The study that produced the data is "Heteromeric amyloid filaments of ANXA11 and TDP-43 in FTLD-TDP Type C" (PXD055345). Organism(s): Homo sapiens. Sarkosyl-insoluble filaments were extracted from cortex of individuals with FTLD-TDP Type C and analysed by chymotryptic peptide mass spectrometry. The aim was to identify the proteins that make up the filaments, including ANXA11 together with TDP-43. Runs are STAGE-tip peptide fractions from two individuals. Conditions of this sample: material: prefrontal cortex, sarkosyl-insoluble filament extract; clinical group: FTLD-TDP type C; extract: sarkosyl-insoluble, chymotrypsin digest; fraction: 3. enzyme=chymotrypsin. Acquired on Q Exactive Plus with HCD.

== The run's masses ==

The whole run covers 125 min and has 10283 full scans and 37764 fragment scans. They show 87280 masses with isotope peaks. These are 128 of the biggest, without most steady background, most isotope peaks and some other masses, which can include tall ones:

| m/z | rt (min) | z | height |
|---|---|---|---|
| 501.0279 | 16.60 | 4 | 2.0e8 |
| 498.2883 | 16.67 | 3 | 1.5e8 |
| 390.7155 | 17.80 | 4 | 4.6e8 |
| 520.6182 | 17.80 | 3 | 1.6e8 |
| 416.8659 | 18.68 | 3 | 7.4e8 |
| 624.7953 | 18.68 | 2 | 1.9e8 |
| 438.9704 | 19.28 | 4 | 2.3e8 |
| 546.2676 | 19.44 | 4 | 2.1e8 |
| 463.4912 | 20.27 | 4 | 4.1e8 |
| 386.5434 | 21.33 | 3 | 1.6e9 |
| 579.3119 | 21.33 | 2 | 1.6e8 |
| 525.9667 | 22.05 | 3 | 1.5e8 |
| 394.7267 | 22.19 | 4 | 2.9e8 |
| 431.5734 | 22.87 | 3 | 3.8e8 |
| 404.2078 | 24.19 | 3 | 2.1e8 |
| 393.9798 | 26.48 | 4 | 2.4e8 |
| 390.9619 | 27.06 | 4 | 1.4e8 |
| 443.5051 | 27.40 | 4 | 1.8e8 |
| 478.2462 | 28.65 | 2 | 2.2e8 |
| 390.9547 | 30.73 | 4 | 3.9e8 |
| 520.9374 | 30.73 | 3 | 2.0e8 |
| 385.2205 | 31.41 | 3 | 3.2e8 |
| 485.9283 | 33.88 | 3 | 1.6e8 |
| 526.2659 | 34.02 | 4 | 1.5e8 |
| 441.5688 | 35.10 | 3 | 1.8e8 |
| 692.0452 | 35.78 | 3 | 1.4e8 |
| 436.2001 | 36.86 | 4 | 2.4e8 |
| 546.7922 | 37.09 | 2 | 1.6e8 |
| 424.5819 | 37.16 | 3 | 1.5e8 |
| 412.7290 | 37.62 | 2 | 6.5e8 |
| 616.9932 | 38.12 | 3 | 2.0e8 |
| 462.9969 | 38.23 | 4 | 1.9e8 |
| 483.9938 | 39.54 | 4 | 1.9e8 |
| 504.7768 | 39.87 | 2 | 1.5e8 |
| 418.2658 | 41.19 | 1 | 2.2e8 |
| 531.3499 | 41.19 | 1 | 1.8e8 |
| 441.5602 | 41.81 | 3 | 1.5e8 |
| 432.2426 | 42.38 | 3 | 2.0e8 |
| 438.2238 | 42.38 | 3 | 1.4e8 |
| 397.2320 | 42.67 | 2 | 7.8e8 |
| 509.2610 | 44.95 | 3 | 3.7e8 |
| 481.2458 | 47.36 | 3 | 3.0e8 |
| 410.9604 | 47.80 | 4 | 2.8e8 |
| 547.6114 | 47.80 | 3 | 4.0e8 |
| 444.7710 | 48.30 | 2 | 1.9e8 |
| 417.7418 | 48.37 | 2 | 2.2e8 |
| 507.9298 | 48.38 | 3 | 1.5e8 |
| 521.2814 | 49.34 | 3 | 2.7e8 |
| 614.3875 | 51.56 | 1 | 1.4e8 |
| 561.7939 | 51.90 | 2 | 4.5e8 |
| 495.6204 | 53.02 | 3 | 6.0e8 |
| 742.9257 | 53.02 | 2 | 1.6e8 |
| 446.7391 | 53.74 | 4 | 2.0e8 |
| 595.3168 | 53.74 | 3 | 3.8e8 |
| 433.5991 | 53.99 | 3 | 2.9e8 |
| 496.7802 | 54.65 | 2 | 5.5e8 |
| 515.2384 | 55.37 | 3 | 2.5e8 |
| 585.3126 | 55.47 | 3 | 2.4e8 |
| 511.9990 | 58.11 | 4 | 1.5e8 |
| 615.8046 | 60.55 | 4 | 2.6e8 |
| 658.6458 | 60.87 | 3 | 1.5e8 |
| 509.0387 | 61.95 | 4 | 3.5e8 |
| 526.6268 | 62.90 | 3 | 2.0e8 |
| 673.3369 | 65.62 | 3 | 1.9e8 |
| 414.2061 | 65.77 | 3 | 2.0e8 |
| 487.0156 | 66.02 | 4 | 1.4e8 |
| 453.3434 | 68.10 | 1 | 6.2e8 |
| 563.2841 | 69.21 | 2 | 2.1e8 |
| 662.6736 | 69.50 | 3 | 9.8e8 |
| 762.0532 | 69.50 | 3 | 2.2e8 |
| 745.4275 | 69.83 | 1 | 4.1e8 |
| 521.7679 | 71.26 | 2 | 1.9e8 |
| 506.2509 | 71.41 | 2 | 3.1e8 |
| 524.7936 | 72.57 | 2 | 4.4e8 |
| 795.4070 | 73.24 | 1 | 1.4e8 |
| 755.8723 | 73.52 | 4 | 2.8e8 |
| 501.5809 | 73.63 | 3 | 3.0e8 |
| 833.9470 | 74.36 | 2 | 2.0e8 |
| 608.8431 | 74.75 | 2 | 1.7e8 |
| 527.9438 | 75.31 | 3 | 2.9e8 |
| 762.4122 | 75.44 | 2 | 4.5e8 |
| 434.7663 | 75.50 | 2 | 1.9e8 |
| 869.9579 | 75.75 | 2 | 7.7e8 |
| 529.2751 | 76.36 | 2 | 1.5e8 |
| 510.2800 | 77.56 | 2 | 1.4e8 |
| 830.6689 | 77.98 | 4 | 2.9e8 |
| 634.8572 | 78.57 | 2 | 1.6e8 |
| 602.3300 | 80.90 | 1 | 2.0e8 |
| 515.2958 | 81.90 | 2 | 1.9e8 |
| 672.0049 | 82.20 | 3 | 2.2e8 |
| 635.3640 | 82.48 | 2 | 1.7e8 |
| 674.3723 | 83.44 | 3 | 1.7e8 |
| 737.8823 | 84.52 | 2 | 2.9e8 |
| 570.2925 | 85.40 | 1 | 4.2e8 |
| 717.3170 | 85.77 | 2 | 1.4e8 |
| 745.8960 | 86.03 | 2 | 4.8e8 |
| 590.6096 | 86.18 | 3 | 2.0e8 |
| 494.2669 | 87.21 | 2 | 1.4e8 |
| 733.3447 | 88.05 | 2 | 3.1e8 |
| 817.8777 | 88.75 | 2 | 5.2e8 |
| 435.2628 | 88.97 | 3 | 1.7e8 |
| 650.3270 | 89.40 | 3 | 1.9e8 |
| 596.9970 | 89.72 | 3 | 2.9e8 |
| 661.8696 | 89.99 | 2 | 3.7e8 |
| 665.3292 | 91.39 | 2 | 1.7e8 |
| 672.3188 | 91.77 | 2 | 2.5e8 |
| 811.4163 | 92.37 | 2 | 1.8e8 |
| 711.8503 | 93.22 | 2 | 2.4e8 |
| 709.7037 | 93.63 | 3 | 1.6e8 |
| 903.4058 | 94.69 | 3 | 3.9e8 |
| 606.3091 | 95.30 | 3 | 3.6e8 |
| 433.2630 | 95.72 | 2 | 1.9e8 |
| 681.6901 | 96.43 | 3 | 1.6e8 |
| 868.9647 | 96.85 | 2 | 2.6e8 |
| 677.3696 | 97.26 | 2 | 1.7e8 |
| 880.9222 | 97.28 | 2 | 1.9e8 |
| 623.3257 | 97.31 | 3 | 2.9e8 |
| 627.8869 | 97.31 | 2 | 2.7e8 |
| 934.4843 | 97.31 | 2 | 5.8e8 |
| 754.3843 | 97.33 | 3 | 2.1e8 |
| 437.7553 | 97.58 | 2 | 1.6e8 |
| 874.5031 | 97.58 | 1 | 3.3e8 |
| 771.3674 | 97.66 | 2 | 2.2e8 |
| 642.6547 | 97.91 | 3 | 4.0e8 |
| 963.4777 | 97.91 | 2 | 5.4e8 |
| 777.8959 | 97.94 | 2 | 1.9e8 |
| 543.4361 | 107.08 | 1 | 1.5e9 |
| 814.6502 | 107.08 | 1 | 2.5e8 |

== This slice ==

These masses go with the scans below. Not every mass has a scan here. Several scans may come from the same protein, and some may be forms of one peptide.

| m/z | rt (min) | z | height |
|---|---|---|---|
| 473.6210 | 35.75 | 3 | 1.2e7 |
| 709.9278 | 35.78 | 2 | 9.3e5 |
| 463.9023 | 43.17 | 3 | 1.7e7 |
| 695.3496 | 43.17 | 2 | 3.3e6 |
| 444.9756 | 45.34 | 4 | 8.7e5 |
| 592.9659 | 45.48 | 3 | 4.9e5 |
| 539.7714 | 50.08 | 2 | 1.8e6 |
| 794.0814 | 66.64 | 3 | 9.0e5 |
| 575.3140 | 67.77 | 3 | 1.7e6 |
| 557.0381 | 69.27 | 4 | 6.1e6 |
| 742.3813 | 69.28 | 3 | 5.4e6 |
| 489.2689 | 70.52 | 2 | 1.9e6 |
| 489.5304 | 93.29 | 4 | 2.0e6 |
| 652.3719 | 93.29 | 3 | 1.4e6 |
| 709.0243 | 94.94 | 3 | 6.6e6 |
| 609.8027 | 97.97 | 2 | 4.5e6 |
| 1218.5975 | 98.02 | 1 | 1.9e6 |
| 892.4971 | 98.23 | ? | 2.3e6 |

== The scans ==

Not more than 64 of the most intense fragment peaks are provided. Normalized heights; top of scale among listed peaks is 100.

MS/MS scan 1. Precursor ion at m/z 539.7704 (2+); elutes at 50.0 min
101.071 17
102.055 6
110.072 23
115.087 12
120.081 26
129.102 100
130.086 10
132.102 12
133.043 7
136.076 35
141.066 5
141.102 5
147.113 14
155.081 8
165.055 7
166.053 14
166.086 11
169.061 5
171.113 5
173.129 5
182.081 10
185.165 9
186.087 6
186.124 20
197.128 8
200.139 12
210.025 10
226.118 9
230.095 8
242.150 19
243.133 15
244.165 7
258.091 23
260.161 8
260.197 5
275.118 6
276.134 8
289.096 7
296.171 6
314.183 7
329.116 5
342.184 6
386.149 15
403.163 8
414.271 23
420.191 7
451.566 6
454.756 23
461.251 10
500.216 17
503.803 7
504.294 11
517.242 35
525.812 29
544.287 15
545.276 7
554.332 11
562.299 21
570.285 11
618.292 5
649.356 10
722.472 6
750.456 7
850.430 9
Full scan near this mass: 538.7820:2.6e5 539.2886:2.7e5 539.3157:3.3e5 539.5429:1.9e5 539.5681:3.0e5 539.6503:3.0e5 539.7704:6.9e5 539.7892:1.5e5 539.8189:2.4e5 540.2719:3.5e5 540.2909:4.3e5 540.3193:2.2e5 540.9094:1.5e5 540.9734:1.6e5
Peak labels: 101.071 -> imm(Q); 120.081 -> imm(F); 132.102 -> y1; 133.043 -> imm(C(cam)); 186.124 -> b2; 242.150 -> y2-H2O; 243.133 -> y2-NH3; 260.161 -> y2; 296.171 -> b3-H2O; 314.183 -> b3; 386.149 -> int PC(cam)Q; 403.163 -> y3-NH3; 420.191 -> y3; 461.251 -> b4; 500.216 -> y4-NH3; 517.242 -> y4; 544.287 -> b5-H2O; 545.276 -> b5-NH3; 562.299 -> b5; 618.292 -> y5
Best hit: GKQFTPC(cam)QL 99%
Protein: Trifunctional enzyme subunit alpha, mitochondrial (HADHA, P40939)

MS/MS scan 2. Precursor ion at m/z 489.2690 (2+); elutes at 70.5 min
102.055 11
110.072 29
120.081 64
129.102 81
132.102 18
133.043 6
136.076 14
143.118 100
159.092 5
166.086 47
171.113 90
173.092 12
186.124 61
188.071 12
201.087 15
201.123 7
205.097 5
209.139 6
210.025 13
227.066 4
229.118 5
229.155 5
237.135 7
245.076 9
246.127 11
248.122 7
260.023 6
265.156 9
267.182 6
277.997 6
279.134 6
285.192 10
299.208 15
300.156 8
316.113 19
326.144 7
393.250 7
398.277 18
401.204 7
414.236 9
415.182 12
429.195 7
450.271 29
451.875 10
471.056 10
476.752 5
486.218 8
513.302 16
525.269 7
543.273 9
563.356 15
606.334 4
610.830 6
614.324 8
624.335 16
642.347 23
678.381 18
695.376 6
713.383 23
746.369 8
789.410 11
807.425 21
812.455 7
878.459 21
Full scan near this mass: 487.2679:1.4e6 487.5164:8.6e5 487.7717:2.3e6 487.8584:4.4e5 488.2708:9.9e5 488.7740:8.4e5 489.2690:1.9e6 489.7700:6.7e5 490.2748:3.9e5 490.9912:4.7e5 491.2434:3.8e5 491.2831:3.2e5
Peak labels: 102.055 -> imm(E); 120.081 -> imm(F); 143.118 -> a2; 166.086 -> y1; 171.113 -> b2; 173.092 -> int AE-CO; 186.124 -> int GK; 201.087 -> int AE; 201.123 -> int DL-CO; 227.066 -> int ED-H2O; 229.118 -> int DL; 245.076 -> int ED; 265.156 -> y2; 285.192 -> int GKV; 299.208 -> int LGK; 300.156 -> b3; 316.113 -> int AED; 393.250 -> y3; 398.277 -> int LGKV; 414.236 -> int DLGK; 415.182 -> b4; 429.195 -> int AEDL; 450.271 -> y4; 563.356 -> y5; 678.381 -> y6; 695.376 -> b7-H2O; 713.383 -> b7; 789.410 -> y7-H2O; 807.425 -> y7; 812.455 -> b8; 878.459 -> y8
Best hit: VAEDLGKVF 99%
Protein: Trifunctional enzyme subunit alpha, mitochondrial (HADHA, P40939)

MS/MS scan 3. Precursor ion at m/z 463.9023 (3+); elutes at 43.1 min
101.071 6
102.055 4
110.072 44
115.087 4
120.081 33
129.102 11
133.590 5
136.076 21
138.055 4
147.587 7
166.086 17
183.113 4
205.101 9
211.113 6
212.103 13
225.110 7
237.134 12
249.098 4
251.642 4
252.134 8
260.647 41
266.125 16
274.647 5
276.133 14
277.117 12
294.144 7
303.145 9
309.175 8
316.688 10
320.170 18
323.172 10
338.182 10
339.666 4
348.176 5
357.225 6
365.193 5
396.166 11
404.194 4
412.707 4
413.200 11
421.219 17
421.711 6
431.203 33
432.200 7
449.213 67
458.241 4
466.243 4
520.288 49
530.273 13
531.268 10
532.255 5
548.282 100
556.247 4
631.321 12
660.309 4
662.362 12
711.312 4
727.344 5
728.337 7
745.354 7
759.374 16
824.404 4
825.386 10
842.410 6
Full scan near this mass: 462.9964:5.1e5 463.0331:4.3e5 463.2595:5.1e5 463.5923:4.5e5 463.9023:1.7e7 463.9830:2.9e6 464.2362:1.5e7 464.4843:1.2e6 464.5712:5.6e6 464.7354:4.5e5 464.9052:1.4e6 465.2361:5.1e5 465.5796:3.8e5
Peak labels: 101.071 -> imm(Q); 102.055 -> imm(E); 110.072 -> imm(H); 120.081 -> imm(F); 136.076 -> imm(Y); 166.086 -> y1; 212.103 -> int PN; 225.110 -> b3 2+; 237.134 -> int VH; 266.125 -> int HQ; 274.647 -> b4 2+; 276.133 -> y2-H2O; 277.117 -> y2-NH3; 294.144 -> y2; 303.145 -> b2-NH3; 320.170 -> b2; 323.172 -> b5 2+; 338.182 -> int TVH; 365.193 -> int VHQ; 412.707 -> y7-H2O 2+; 413.200 -> y7-NH3 2+; 421.219 -> a3; 421.711 -> y7 2+; 431.203 -> y3; 449.213 -> b3; 466.243 -> int TVHQ; 520.288 -> a4; 530.273 -> y4; 548.282 -> b4; 631.321 -> y5; 727.344 -> y6-H2O; 728.337 -> y6-NH3; 745.354 -> y6; 759.374 -> b6; 824.404 -> y7-H2O; 825.386 -> y7-NH3; 842.410 -> y7
Best hit: YREVPNTVHQF 99%
Protein: NADH dehydrogenase [ubiquinone] 1 alpha subcomplex subunit 6 (NDUFA6, P56556)

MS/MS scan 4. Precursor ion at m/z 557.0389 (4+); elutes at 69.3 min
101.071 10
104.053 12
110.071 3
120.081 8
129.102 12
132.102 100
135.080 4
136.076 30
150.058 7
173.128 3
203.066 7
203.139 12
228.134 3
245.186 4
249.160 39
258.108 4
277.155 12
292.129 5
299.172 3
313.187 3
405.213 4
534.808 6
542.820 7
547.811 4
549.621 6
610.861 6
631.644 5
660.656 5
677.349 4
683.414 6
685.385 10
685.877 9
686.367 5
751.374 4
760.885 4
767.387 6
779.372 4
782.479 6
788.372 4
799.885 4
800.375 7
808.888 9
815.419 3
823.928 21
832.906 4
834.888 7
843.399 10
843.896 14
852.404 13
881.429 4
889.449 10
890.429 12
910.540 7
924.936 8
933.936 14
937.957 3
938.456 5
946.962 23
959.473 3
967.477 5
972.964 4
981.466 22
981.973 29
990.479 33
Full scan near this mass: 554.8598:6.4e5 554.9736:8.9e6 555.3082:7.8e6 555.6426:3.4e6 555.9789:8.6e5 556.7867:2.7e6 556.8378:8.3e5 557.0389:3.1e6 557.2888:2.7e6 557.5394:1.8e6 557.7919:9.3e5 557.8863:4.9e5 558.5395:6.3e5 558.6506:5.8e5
Peak labels: 101.071 -> imm(Q); 104.053 -> imm(M); 132.102 -> y1; 136.076 -> imm(Y); 203.066 -> int SD; 228.134 -> int LN; 245.186 -> y2; 249.160 -> a2; 258.108 -> int QE; 277.155 -> b2; 292.129 -> int YQ; 405.213 -> b3; 542.820 -> b9-H2O 2+; 549.621 -> b14 3+; 631.644 -> b16 3+; 660.656 -> b17 3+; 815.419 -> b14-NH3 2+; 823.928 -> b14 2+; 889.449 -> b15 2+; 937.957 -> b16-H2O 2+; 938.456 -> b16-NH3 2+; 946.962 -> b16 2+; 981.466 -> b17-H2O 2+; 981.973 -> b17-NH3 2+; 990.479 -> b17 2+
Best hit: IYQEGVKRKDLNSDMDSIL picked at isotope +1 90%
Protein: Trifunctional enzyme subunit alpha, mitochondrial (HADHA, P40939)

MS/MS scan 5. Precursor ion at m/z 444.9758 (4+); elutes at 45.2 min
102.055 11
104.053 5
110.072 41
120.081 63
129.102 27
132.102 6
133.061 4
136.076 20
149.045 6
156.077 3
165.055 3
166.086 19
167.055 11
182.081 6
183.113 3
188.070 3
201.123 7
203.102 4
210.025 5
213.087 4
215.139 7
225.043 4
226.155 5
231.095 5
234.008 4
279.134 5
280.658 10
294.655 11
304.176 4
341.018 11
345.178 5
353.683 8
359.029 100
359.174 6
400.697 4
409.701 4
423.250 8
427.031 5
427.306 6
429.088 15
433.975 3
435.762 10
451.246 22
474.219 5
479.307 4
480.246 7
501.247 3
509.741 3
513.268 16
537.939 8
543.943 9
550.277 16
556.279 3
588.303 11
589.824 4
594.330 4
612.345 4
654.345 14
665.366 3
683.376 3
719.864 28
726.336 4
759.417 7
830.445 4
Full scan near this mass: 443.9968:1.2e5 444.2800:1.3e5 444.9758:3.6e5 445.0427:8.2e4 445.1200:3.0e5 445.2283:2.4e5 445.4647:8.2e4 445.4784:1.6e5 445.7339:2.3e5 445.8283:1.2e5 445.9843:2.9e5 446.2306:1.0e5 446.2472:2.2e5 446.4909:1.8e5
Peak labels: 102.055 -> imm(E); 110.072 -> imm(H); 120.081 -> imm(F); 166.086 -> y1; 294.655 -> b4 2+; 304.176 -> b2; 359.174 -> b5 2+; 400.697 -> b6-H2O 2+; 409.701 -> b6 2+; 423.250 -> a3; 451.246 -> b3; 474.219 -> b7 2+; 479.307 -> int PRPK; 480.246 -> y8 2+; 509.741 -> b8 2+; 537.939 -> b13 3+; 588.303 -> b4; 759.417 -> y6; 830.445 -> y7
Best hit: RFFHETEAPRPKDF 99%
Protein: NADH dehydrogenase [ubiquinone] 1 alpha subcomplex subunit 6 (NDUFA6, P56556)

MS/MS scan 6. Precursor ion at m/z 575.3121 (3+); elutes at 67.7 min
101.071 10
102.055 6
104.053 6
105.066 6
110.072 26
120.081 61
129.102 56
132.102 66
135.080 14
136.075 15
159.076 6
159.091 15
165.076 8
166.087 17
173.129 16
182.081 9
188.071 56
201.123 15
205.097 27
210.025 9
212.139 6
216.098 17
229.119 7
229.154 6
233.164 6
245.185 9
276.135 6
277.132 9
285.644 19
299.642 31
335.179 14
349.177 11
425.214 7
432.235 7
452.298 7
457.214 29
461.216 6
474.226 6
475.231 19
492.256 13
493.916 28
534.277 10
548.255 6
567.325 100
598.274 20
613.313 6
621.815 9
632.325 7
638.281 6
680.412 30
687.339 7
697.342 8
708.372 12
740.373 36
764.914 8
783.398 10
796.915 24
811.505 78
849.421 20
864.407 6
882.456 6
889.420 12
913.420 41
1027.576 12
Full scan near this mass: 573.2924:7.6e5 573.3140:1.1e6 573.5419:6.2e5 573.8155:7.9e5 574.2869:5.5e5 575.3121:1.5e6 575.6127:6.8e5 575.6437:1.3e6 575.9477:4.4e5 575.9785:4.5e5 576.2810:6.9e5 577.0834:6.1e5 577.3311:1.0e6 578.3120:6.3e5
Peak labels: 104.053 -> imm(M); 110.072 -> imm(H); 132.102 -> y1; 212.139 -> b2-CH4SO; 245.185 -> y2; 276.135 -> b2; 299.642 -> b5 2+; 349.177 -> b6 2+; 452.298 -> int PRVV; 457.214 -> b8 2+; 461.216 -> b4; 534.277 -> b5-CH4SO; 567.325 -> int PRVVD; 598.274 -> b5; 680.412 -> int PRVVDL; 697.342 -> b6; 740.373 -> b13 2+; 796.915 -> b14 2+; 811.505 -> y7; 849.421 -> b8-CH4SO; 913.420 -> b8; 1027.576 -> y9
Best hit: M(ox)KNAHVTDPRVVDLL 99%
Protein: NADH dehydrogenase [ubiquinone] 1 alpha subcomplex subunit 6 (NDUFA6, P56556)

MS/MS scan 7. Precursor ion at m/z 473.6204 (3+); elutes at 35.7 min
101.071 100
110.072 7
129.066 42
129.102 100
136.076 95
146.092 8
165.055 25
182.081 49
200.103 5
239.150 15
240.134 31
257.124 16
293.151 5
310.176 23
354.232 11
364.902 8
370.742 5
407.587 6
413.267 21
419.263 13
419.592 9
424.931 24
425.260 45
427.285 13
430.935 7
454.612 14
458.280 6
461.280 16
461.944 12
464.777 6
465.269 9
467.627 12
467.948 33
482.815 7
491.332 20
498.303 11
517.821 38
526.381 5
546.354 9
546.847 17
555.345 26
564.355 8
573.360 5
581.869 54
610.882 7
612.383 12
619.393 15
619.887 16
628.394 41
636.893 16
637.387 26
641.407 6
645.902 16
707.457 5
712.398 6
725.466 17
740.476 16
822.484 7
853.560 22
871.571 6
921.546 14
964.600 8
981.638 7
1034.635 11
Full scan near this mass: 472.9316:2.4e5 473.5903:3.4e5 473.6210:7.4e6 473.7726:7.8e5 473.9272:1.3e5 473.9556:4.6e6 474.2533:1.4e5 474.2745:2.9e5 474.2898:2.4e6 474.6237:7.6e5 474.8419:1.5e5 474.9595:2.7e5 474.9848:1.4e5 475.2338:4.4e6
Peak labels: 101.071 -> a2; 129.066 -> b2; 136.076 -> imm(Y); 182.081 -> y1; 200.103 -> int AQ; 257.124 -> b3; 293.151 -> y2-NH3; 310.176 -> y2; 354.232 -> y5 2+; 430.935 -> y10 3+; 454.612 -> y11 3+; 461.280 -> y7 2+; 467.948 -> prec-NH3 3+; 498.303 -> b5; 517.821 -> y8 2+; 526.381 -> int RLKK; 555.345 -> b10 2+; 573.360 -> y9-NH3 2+; 581.869 -> y9 2+; 610.882 -> b11-NH3 2+; 619.393 -> b11 2+; 636.893 -> y10-H2O 2+; 637.387 -> y10-NH3 2+; 645.902 -> y10 2+; 707.457 -> y5; 712.398 -> b7; 822.484 -> y6; 921.546 -> y7; 1034.635 -> y8
Best hit: GAQKIVDRLKKY 99%
Protein: Trifunctional enzyme subunit alpha, mitochondrial (HADHA, P40939)

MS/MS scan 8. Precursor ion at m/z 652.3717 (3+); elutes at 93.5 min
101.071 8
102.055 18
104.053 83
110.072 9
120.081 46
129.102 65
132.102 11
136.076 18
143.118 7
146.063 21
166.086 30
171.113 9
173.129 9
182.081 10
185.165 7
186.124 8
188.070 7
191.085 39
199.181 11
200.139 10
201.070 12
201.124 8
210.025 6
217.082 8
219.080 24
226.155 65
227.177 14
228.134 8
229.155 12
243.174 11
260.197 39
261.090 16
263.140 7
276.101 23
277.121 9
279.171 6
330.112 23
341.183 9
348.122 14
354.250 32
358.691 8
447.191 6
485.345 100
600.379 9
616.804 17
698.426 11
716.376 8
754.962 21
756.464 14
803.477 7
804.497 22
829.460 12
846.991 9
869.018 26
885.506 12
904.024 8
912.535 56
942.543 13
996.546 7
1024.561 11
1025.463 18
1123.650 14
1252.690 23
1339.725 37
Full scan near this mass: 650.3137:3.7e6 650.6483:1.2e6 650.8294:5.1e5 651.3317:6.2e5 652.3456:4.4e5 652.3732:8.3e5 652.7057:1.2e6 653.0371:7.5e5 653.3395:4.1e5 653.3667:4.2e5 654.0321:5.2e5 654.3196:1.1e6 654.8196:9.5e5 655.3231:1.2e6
Peak labels: 101.071 -> imm(Q); 102.055 -> imm(E); 104.053 -> imm(M); 132.102 -> y1; 191.085 -> a2; 199.181 -> int IL-CO; 201.070 -> b2-H2O; 217.082 -> int SE; 219.080 -> b2; 226.155 -> int PK; 227.177 -> int IL; 243.174 -> y4 2+; 260.197 -> y2; 330.112 -> b3-H2O; 341.183 -> int DPK; 348.122 -> b3; 354.250 -> int PKK; 358.691 -> b6 2+; 447.191 -> b4; 485.345 -> y4; 698.426 -> y12 2+; 716.376 -> b6; 754.962 -> y13 2+; 756.464 -> y7; 804.497 -> y14 2+; 829.460 -> b7; 869.018 -> y15 2+; 885.506 -> y8; 904.024 -> y16-NH3 2+; 912.535 -> y16 2+; 942.543 -> b8; 996.546 -> y9-NH3
Best hit: MSEVIRILQEGVDPKKL 99%
Protein: Trifunctional enzyme subunit alpha, mitochondrial (HADHA, P40939)

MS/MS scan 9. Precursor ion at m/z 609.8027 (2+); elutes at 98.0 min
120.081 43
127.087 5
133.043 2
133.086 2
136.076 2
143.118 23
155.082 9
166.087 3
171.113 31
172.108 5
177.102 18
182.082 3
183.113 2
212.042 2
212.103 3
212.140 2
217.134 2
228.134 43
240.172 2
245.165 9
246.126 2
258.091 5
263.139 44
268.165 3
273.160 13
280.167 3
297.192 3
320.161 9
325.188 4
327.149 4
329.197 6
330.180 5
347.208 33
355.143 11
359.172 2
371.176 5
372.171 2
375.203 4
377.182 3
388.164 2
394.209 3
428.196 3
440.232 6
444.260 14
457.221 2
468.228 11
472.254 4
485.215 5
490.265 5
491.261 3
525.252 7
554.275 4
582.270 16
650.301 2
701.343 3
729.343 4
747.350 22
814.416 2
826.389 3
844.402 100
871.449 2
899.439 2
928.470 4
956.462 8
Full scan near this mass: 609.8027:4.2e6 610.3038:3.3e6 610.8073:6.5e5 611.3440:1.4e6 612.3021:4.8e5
Peak labels: 120.081 -> imm(F); 127.087 -> int GP-CO; 133.043 -> imm(C(cam)); 143.118 -> a2; 155.082 -> int GP; 166.087 -> y1; 171.113 -> b2; 212.103 -> int GGP; 228.134 -> b3; 258.091 -> int PC(cam); 263.139 -> y2; 320.161 -> y3; 325.188 -> int LGGP; 347.208 -> a4; 355.143 -> int PPC(cam); 359.172 -> y4-H2O; 371.176 -> int PC(cam)L; 375.203 -> b4; 377.182 -> y4; 388.164 -> int C(cam)LGG; 428.196 -> int PC(cam)LG; 444.260 -> a5; 468.228 -> int PPC(cam)L; 472.254 -> b5; 485.215 -> int PC(cam)LGG; 490.265 -> y5; 525.252 -> int PPC(cam)LG; 582.270 -> int PPC(cam)LGG; 650.301 -> y6; 701.343 -> a7; 729.343 -> b7; 747.350 -> y7; 844.402 -> y8; 871.449 -> a9; 899.439 -> b9; 928.470 -> a10; 956.462 -> b10
Best hit: GLGFPPC(cam)LGGPF 99%
Protein: Trifunctional enzyme subunit alpha, mitochondrial (HADHA, P40939)

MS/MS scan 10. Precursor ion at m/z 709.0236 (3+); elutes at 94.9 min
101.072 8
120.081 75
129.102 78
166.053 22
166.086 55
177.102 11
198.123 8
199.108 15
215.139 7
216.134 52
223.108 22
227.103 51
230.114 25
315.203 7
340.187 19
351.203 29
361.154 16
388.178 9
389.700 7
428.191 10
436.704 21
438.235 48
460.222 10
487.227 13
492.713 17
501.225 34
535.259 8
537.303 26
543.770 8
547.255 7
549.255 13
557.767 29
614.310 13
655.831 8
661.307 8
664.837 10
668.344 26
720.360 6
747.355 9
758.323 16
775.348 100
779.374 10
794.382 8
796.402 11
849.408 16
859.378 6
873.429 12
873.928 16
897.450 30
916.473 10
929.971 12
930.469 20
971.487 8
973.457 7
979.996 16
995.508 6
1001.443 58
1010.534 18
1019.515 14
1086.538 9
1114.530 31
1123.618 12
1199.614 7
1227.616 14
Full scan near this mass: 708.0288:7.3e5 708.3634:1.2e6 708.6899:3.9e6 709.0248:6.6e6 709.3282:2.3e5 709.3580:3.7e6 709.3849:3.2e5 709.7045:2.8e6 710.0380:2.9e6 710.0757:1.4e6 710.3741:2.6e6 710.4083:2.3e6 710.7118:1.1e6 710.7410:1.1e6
Peak labels: 101.072 -> imm(Q); 120.081 -> imm(F); 166.086 -> y1; 198.123 -> int SK-H2O; 199.108 -> int PE-CO; 215.139 -> int LT; 216.134 -> int SK; 223.108 -> y2; 227.103 -> int PE; 230.114 -> int TQ; 315.203 -> int VSK; 340.187 -> int PEL; 351.203 -> y3; 361.154 -> int TQM; 388.178 -> b8 2+; 389.700 -> y7-H2O 2+; 428.191 -> b9-NH3 2+; 436.704 -> b9 2+; 438.235 -> y4; 460.222 -> int TQMV; 492.713 -> b10-NH3 2+; 501.225 -> b10 2+; 537.303 -> y5; 549.255 -> b11-NH3 2+; 557.767 -> b11 2+; 614.310 -> b12 2+; 655.831 -> b13-H2O 2+; 661.307 -> b7; 664.837 -> b13 2+; 668.344 -> y6; 747.355 -> a8; 758.323 -> b8-NH3; 775.348 -> b8; 779.374 -> y7-NH3; 794.382 -> b15 2+; 796.402 -> y7; 897.450 -> y8; 979.996 -> b19 2+; 1001.443 -> b10; 1010.534 -> y9; 1086.538 -> a11; 1114.530 -> b11; 1123.618 -> y10; 1199.614 -> a12; 1227.616 -> b12
Best hit: GERFGGGNPELLTQMVSKGF picked at isotope +1 99%
Protein: Trifunctional enzyme subunit alpha, mitochondrial (HADHA, P40939)

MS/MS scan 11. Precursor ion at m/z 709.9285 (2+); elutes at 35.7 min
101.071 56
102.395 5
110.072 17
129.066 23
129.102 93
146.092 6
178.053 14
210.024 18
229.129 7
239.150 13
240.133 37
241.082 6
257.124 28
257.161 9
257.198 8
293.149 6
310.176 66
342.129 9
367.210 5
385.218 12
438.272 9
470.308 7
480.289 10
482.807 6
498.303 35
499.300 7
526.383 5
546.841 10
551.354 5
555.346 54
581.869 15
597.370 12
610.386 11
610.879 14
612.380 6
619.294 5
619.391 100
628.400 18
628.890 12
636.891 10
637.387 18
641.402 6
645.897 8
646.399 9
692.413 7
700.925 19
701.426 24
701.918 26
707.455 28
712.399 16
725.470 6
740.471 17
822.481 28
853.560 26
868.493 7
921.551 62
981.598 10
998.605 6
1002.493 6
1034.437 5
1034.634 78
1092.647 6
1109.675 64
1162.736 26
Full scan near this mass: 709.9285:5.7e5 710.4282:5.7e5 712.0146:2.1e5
Same neutral mass as scan 7, in a different charge state and at about the same time. Recurring here: that scan's b11 2+, y2, y5, y6, y7, y8, y9 2+ and y10 2+.
Peak labels: 101.071 -> a2; 129.066 -> b2; 229.129 -> a3; 257.124 -> b3; 257.161 -> int QK; 257.198 -> int KK; 293.149 -> y2-NH3; 310.176 -> y2; 367.210 -> b4-H2O; 385.218 -> b4; 438.272 -> y3; 470.308 -> a5; 480.289 -> b5-H2O; 498.303 -> b5; 526.383 -> int RLKK; 551.354 -> y4; 555.346 -> b10 2+; 581.869 -> y9 2+; 597.370 -> b6; 610.386 -> b11-H2O 2+; 610.879 -> b11-NH3 2+; 619.391 -> b11 2+; 636.891 -> y10-H2O 2+; 637.387 -> y10-NH3 2+; 645.897 -> y10 2+; 646.399 -> y10 2+ isotope; 700.925 -> prec-H2O 2+; 701.426 -> prec-H2O 2+ isotope; 707.455 -> y5; 712.399 -> b7; 822.481 -> y6; 868.493 -> b8; 921.551 -> y7; 1034.634 -> y8; 1092.647 -> b10-NH3; 1109.675 -> b10; 1162.736 -> y9
Best hit: GAQKIVDRLKKY 99%
Protein: Trifunctional enzyme subunit alpha, mitochondrial (HADHA, P40939)

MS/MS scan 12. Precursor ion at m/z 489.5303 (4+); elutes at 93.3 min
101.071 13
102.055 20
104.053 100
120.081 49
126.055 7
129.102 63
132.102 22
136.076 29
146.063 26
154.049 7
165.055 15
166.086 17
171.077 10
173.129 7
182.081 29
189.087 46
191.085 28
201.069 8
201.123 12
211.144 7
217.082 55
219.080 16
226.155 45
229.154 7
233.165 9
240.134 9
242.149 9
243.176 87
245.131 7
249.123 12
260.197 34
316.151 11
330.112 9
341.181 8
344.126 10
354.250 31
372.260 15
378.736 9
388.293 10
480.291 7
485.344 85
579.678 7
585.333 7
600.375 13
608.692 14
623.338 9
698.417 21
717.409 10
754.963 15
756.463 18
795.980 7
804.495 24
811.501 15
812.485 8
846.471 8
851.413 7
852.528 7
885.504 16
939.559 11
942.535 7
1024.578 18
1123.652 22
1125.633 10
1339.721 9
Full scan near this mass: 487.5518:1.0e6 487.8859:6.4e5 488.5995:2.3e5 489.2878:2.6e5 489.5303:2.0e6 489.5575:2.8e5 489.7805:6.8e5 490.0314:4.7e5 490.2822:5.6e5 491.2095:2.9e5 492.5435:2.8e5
Same neutral mass as scan 8, at another charge and at about the same time. Shared peaks include that scan's y2, y4, y4 2+, y7, y8, y12 2+, y13 2+ and y14 2+.
Peak labels: 101.071 -> imm(Q); 102.055 -> imm(E); 104.053 -> imm(M); 132.102 -> y1; 189.087 -> int SE-CO; 191.085 -> a2; 201.069 -> b2-H2O; 217.082 -> int SE; 219.080 -> b2; 226.155 -> int PK; 242.149 -> int LQ; 243.176 -> y4 2+; 260.197 -> y2; 316.151 -> int SEV; 330.112 -> b3-H2O; 341.181 -> int DPK; 354.250 -> int PKK; 378.736 -> y7 2+; 388.293 -> y3; 485.344 -> y4; 579.678 -> y15 3+; 600.375 -> y5; 608.692 -> y16 3+; 698.417 -> y12 2+; 754.963 -> y13 2+; 756.463 -> y7; 795.980 -> y14-NH3 2+; 804.495 -> y14 2+; 885.504 -> y8; 942.535 -> b8
Best hit: MSEVIRILQEGVDPKKL 99%
Protein: Trifunctional enzyme subunit alpha, mitochondrial (HADHA, P40939)

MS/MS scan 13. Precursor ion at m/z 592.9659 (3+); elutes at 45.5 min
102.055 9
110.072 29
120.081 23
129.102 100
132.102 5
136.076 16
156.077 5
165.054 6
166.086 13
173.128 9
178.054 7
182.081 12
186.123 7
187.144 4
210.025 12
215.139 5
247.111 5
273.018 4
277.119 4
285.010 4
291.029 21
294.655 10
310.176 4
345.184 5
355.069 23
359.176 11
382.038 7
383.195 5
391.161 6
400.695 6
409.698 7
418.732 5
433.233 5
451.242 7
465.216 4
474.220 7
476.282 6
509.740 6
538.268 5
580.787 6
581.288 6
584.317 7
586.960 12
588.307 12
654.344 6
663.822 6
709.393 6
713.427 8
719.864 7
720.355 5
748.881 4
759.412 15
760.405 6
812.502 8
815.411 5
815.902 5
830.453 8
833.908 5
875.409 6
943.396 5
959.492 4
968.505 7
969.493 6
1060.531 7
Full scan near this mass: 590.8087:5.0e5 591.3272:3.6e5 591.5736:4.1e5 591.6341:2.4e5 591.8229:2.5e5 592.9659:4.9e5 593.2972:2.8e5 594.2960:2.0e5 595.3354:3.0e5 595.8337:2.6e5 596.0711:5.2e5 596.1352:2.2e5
Same neutral mass as scan 5, at another charge and at about the same time. Shared peaks include scan 5's b4 2+, b5 2+, b6 2+, b7 2+, b8 2+, y1, y6 and y7.
Peak labels: 102.055 -> imm(E); 110.072 -> imm(H); 120.081 -> imm(F); 166.086 -> y1; 294.655 -> b4 2+; 359.176 -> b5 2+; 400.695 -> b6-H2O 2+; 409.698 -> b6 2+; 433.233 -> b3-H2O; 451.242 -> b3; 465.216 -> b7-H2O 2+; 474.220 -> b7 2+; 509.740 -> b8 2+; 586.960 -> prec-H2O 3+; 588.307 -> b4; 663.822 -> y11 2+; 748.881 -> b12 2+; 759.412 -> y6; 830.453 -> y7; 959.492 -> y8; 1060.531 -> y9
Best hit: RFFHETEAPRPKDF 99%
Protein: NADH dehydrogenase [ubiquinone] 1 alpha subcomplex subunit 6 (NDUFA6, P56556)

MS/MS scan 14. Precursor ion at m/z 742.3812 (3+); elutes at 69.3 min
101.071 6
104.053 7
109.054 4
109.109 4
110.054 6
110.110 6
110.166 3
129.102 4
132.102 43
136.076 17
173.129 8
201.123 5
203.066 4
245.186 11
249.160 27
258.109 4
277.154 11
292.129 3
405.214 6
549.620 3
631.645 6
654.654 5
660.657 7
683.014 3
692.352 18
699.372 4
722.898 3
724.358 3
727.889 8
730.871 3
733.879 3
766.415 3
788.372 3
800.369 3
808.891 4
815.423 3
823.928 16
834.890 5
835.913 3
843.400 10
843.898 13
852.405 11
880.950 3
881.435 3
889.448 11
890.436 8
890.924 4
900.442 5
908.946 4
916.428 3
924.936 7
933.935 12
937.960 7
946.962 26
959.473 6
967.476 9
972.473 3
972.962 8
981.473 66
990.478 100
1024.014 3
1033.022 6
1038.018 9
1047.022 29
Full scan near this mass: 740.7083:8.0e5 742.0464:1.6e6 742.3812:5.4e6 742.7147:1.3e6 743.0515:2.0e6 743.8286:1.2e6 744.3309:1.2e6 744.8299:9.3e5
Peak labels: 101.071 -> imm(Q); 104.053 -> imm(M); 132.102 -> y1; 136.076 -> imm(Y); 173.129 -> int SI-CO; 201.123 -> int SI; 203.066 -> int SD; 245.186 -> y2; 249.160 -> a2; 258.109 -> int QE; 277.154 -> b2; 292.129 -> int YQ; 405.214 -> b3; 722.898 -> b12 2+; 766.415 -> b13 2+; 823.928 -> b14 2+; 889.448 -> b15 2+; 937.960 -> b16-H2O 2+; 946.962 -> b16 2+; 981.473 -> b17-H2O 2+; 990.478 -> b17 2+; 1038.018 -> b18-H2O 2+; 1047.022 -> b18 2+
Best hit: IYQEGVKRKDLNSDMDSIL picked at isotope +1 99%
Protein: Trifunctional enzyme subunit alpha, mitochondrial (HADHA, P40939)

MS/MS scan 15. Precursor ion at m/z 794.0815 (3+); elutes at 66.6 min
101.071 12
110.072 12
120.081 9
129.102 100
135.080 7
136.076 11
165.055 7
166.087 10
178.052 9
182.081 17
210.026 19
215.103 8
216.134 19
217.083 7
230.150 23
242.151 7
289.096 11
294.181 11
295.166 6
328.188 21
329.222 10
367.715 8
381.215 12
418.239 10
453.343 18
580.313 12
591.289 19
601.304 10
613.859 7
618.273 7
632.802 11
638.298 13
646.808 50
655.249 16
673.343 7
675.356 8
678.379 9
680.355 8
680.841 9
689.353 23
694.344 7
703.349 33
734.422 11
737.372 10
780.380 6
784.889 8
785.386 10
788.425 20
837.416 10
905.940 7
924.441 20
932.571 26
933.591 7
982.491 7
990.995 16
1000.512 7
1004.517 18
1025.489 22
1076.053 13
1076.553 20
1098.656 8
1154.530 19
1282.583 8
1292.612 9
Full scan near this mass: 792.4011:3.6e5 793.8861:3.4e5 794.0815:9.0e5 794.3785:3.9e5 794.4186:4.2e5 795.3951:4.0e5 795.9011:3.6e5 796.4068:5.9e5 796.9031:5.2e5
Peak labels: 101.071 -> imm(Q); 120.081 -> imm(F); 166.087 -> y1; 230.150 -> b2; 294.181 -> y2; 329.222 -> b3; 381.215 -> y3; 580.313 -> y5; 613.859 -> b11 2+; 632.802 -> y11-H2O 2+; 678.379 -> b12 2+; 837.416 -> y7; 924.441 -> y8; 1000.512 -> b18 2+; 1025.489 -> y9; 1076.053 -> y19 2+; 1076.553 -> y19 2+ isotope; 1098.656 -> b10; 1154.530 -> y10; 1282.583 -> y11
Best hit: TKVQAKLSELQETSEQAQSKF 99%
Protein: FK506-binding protein 15 (FKBP15, Q5T1M5)

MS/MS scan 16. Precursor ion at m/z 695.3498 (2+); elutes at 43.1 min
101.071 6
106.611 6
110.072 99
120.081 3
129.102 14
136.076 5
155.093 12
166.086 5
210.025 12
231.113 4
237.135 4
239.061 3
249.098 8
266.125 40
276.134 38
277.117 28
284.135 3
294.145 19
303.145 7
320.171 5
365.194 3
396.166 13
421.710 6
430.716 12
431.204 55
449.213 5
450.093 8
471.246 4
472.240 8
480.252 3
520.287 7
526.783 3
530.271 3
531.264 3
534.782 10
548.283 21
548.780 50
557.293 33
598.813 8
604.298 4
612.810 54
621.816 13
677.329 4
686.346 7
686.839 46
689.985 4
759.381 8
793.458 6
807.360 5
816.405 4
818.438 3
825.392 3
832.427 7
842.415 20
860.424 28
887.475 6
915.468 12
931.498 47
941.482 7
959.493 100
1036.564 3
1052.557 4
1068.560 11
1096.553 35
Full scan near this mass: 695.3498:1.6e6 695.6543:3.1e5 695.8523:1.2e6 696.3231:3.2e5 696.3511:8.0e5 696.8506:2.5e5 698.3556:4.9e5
Same neutral mass as scan 3, at another charge and at about the same time. Recurring here: that scan's b4, b6, y1, y2, y3, y4, y7 and y7 2+.
Peak labels: 101.071 -> imm(Q); 110.072 -> imm(H); 120.081 -> imm(F); 136.076 -> imm(Y); 166.086 -> y1; 237.135 -> int VH; 266.125 -> int HQ; 276.134 -> y2-H2O; 277.117 -> y2-NH3; 294.145 -> y2; 303.145 -> b2-NH3; 320.171 -> b2; 365.194 -> int VHQ; 421.710 -> y7 2+; 430.716 -> b7 2+; 431.204 -> y3; 449.213 -> b3; 471.246 -> y8 2+; 480.252 -> b8 2+; 520.287 -> a4; 530.271 -> y4; 548.283 -> b4; 548.780 -> b9 2+; 604.298 -> b10-NH3 2+; 612.810 -> b10 2+; 686.346 -> prec-H2O 2+; 686.839 -> prec-NH3 2+; 759.381 -> b6; 825.392 -> y7-NH3; 832.427 -> a7; 842.415 -> y7; 860.424 -> b7; 931.498 -> a8; 941.482 -> y8; 959.493 -> b8; 1068.560 -> a9; 1096.553 -> b9
Best hit: YREVPNTVHQF 99%
Protein: NADH dehydrogenase [ubiquinone] 1 alpha subcomplex subunit 6 (NDUFA6, P56556)

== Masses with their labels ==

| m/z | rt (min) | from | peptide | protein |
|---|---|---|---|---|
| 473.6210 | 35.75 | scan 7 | GAQKIVDRLKKY | HADHA |
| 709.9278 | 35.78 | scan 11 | GAQKIVDRLKKY | HADHA |
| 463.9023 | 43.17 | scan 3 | YREVPNTVHQF | NDUFA6 |
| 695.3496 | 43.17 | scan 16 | YREVPNTVHQF | NDUFA6 |
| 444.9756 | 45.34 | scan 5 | RFFHETEAPRPKDF | NDUFA6 |
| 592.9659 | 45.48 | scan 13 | RFFHETEAPRPKDF | NDUFA6 |
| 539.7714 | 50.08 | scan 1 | GKQFTPC(cam)QL | HADHA |
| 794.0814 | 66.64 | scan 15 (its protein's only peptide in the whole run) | TKVQAKLSELQETSEQAQSKF | FKBP15 (rests on one peptide) |
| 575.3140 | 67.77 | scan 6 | M(ox)KNAHVTDPRVVDLL | NDUFA6 |
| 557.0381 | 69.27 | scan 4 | IYQEGVKRKDLNSDMDSIL picked at isotope +1 | HADHA |
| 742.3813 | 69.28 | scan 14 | IYQEGVKRKDLNSDMDSIL picked at isotope +1 | HADHA |
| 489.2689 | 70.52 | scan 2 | VAEDLGKVF | HADHA |
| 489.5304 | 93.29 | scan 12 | MSEVIRILQEGVDPKKL | HADHA |
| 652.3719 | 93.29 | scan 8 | MSEVIRILQEGVDPKKL | HADHA |
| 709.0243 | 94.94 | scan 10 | GERFGGGNPELLTQMVSKGF picked at isotope +1 | HADHA |
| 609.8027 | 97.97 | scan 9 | GLGFPPC(cam)LGGPF | HADHA |
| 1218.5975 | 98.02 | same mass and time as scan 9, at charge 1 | GLGFPPC(cam)LGGPF | HADHA |
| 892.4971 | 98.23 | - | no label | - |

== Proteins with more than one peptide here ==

- Scans 1, 2, 4, 7, 8, 9, 10, 11, 12 and 14: 7 peptides of Trifunctional enzyme subunit alpha, mitochondrial (HADHA, P40939). These scans cover residues 555-571, 599-627, 638-656, 707-718, 725-736 and 741-749 of its 763 residues.
- Scans 3, 5, 6, 13 and 16: 3 peptides of NADH dehydrogenase [ubiquinone] 1 alpha subcomplex subunit 6 (NDUFA6, P56556). These scans cover residues 40-50, 68-82 and 105-118 of its 128 residues.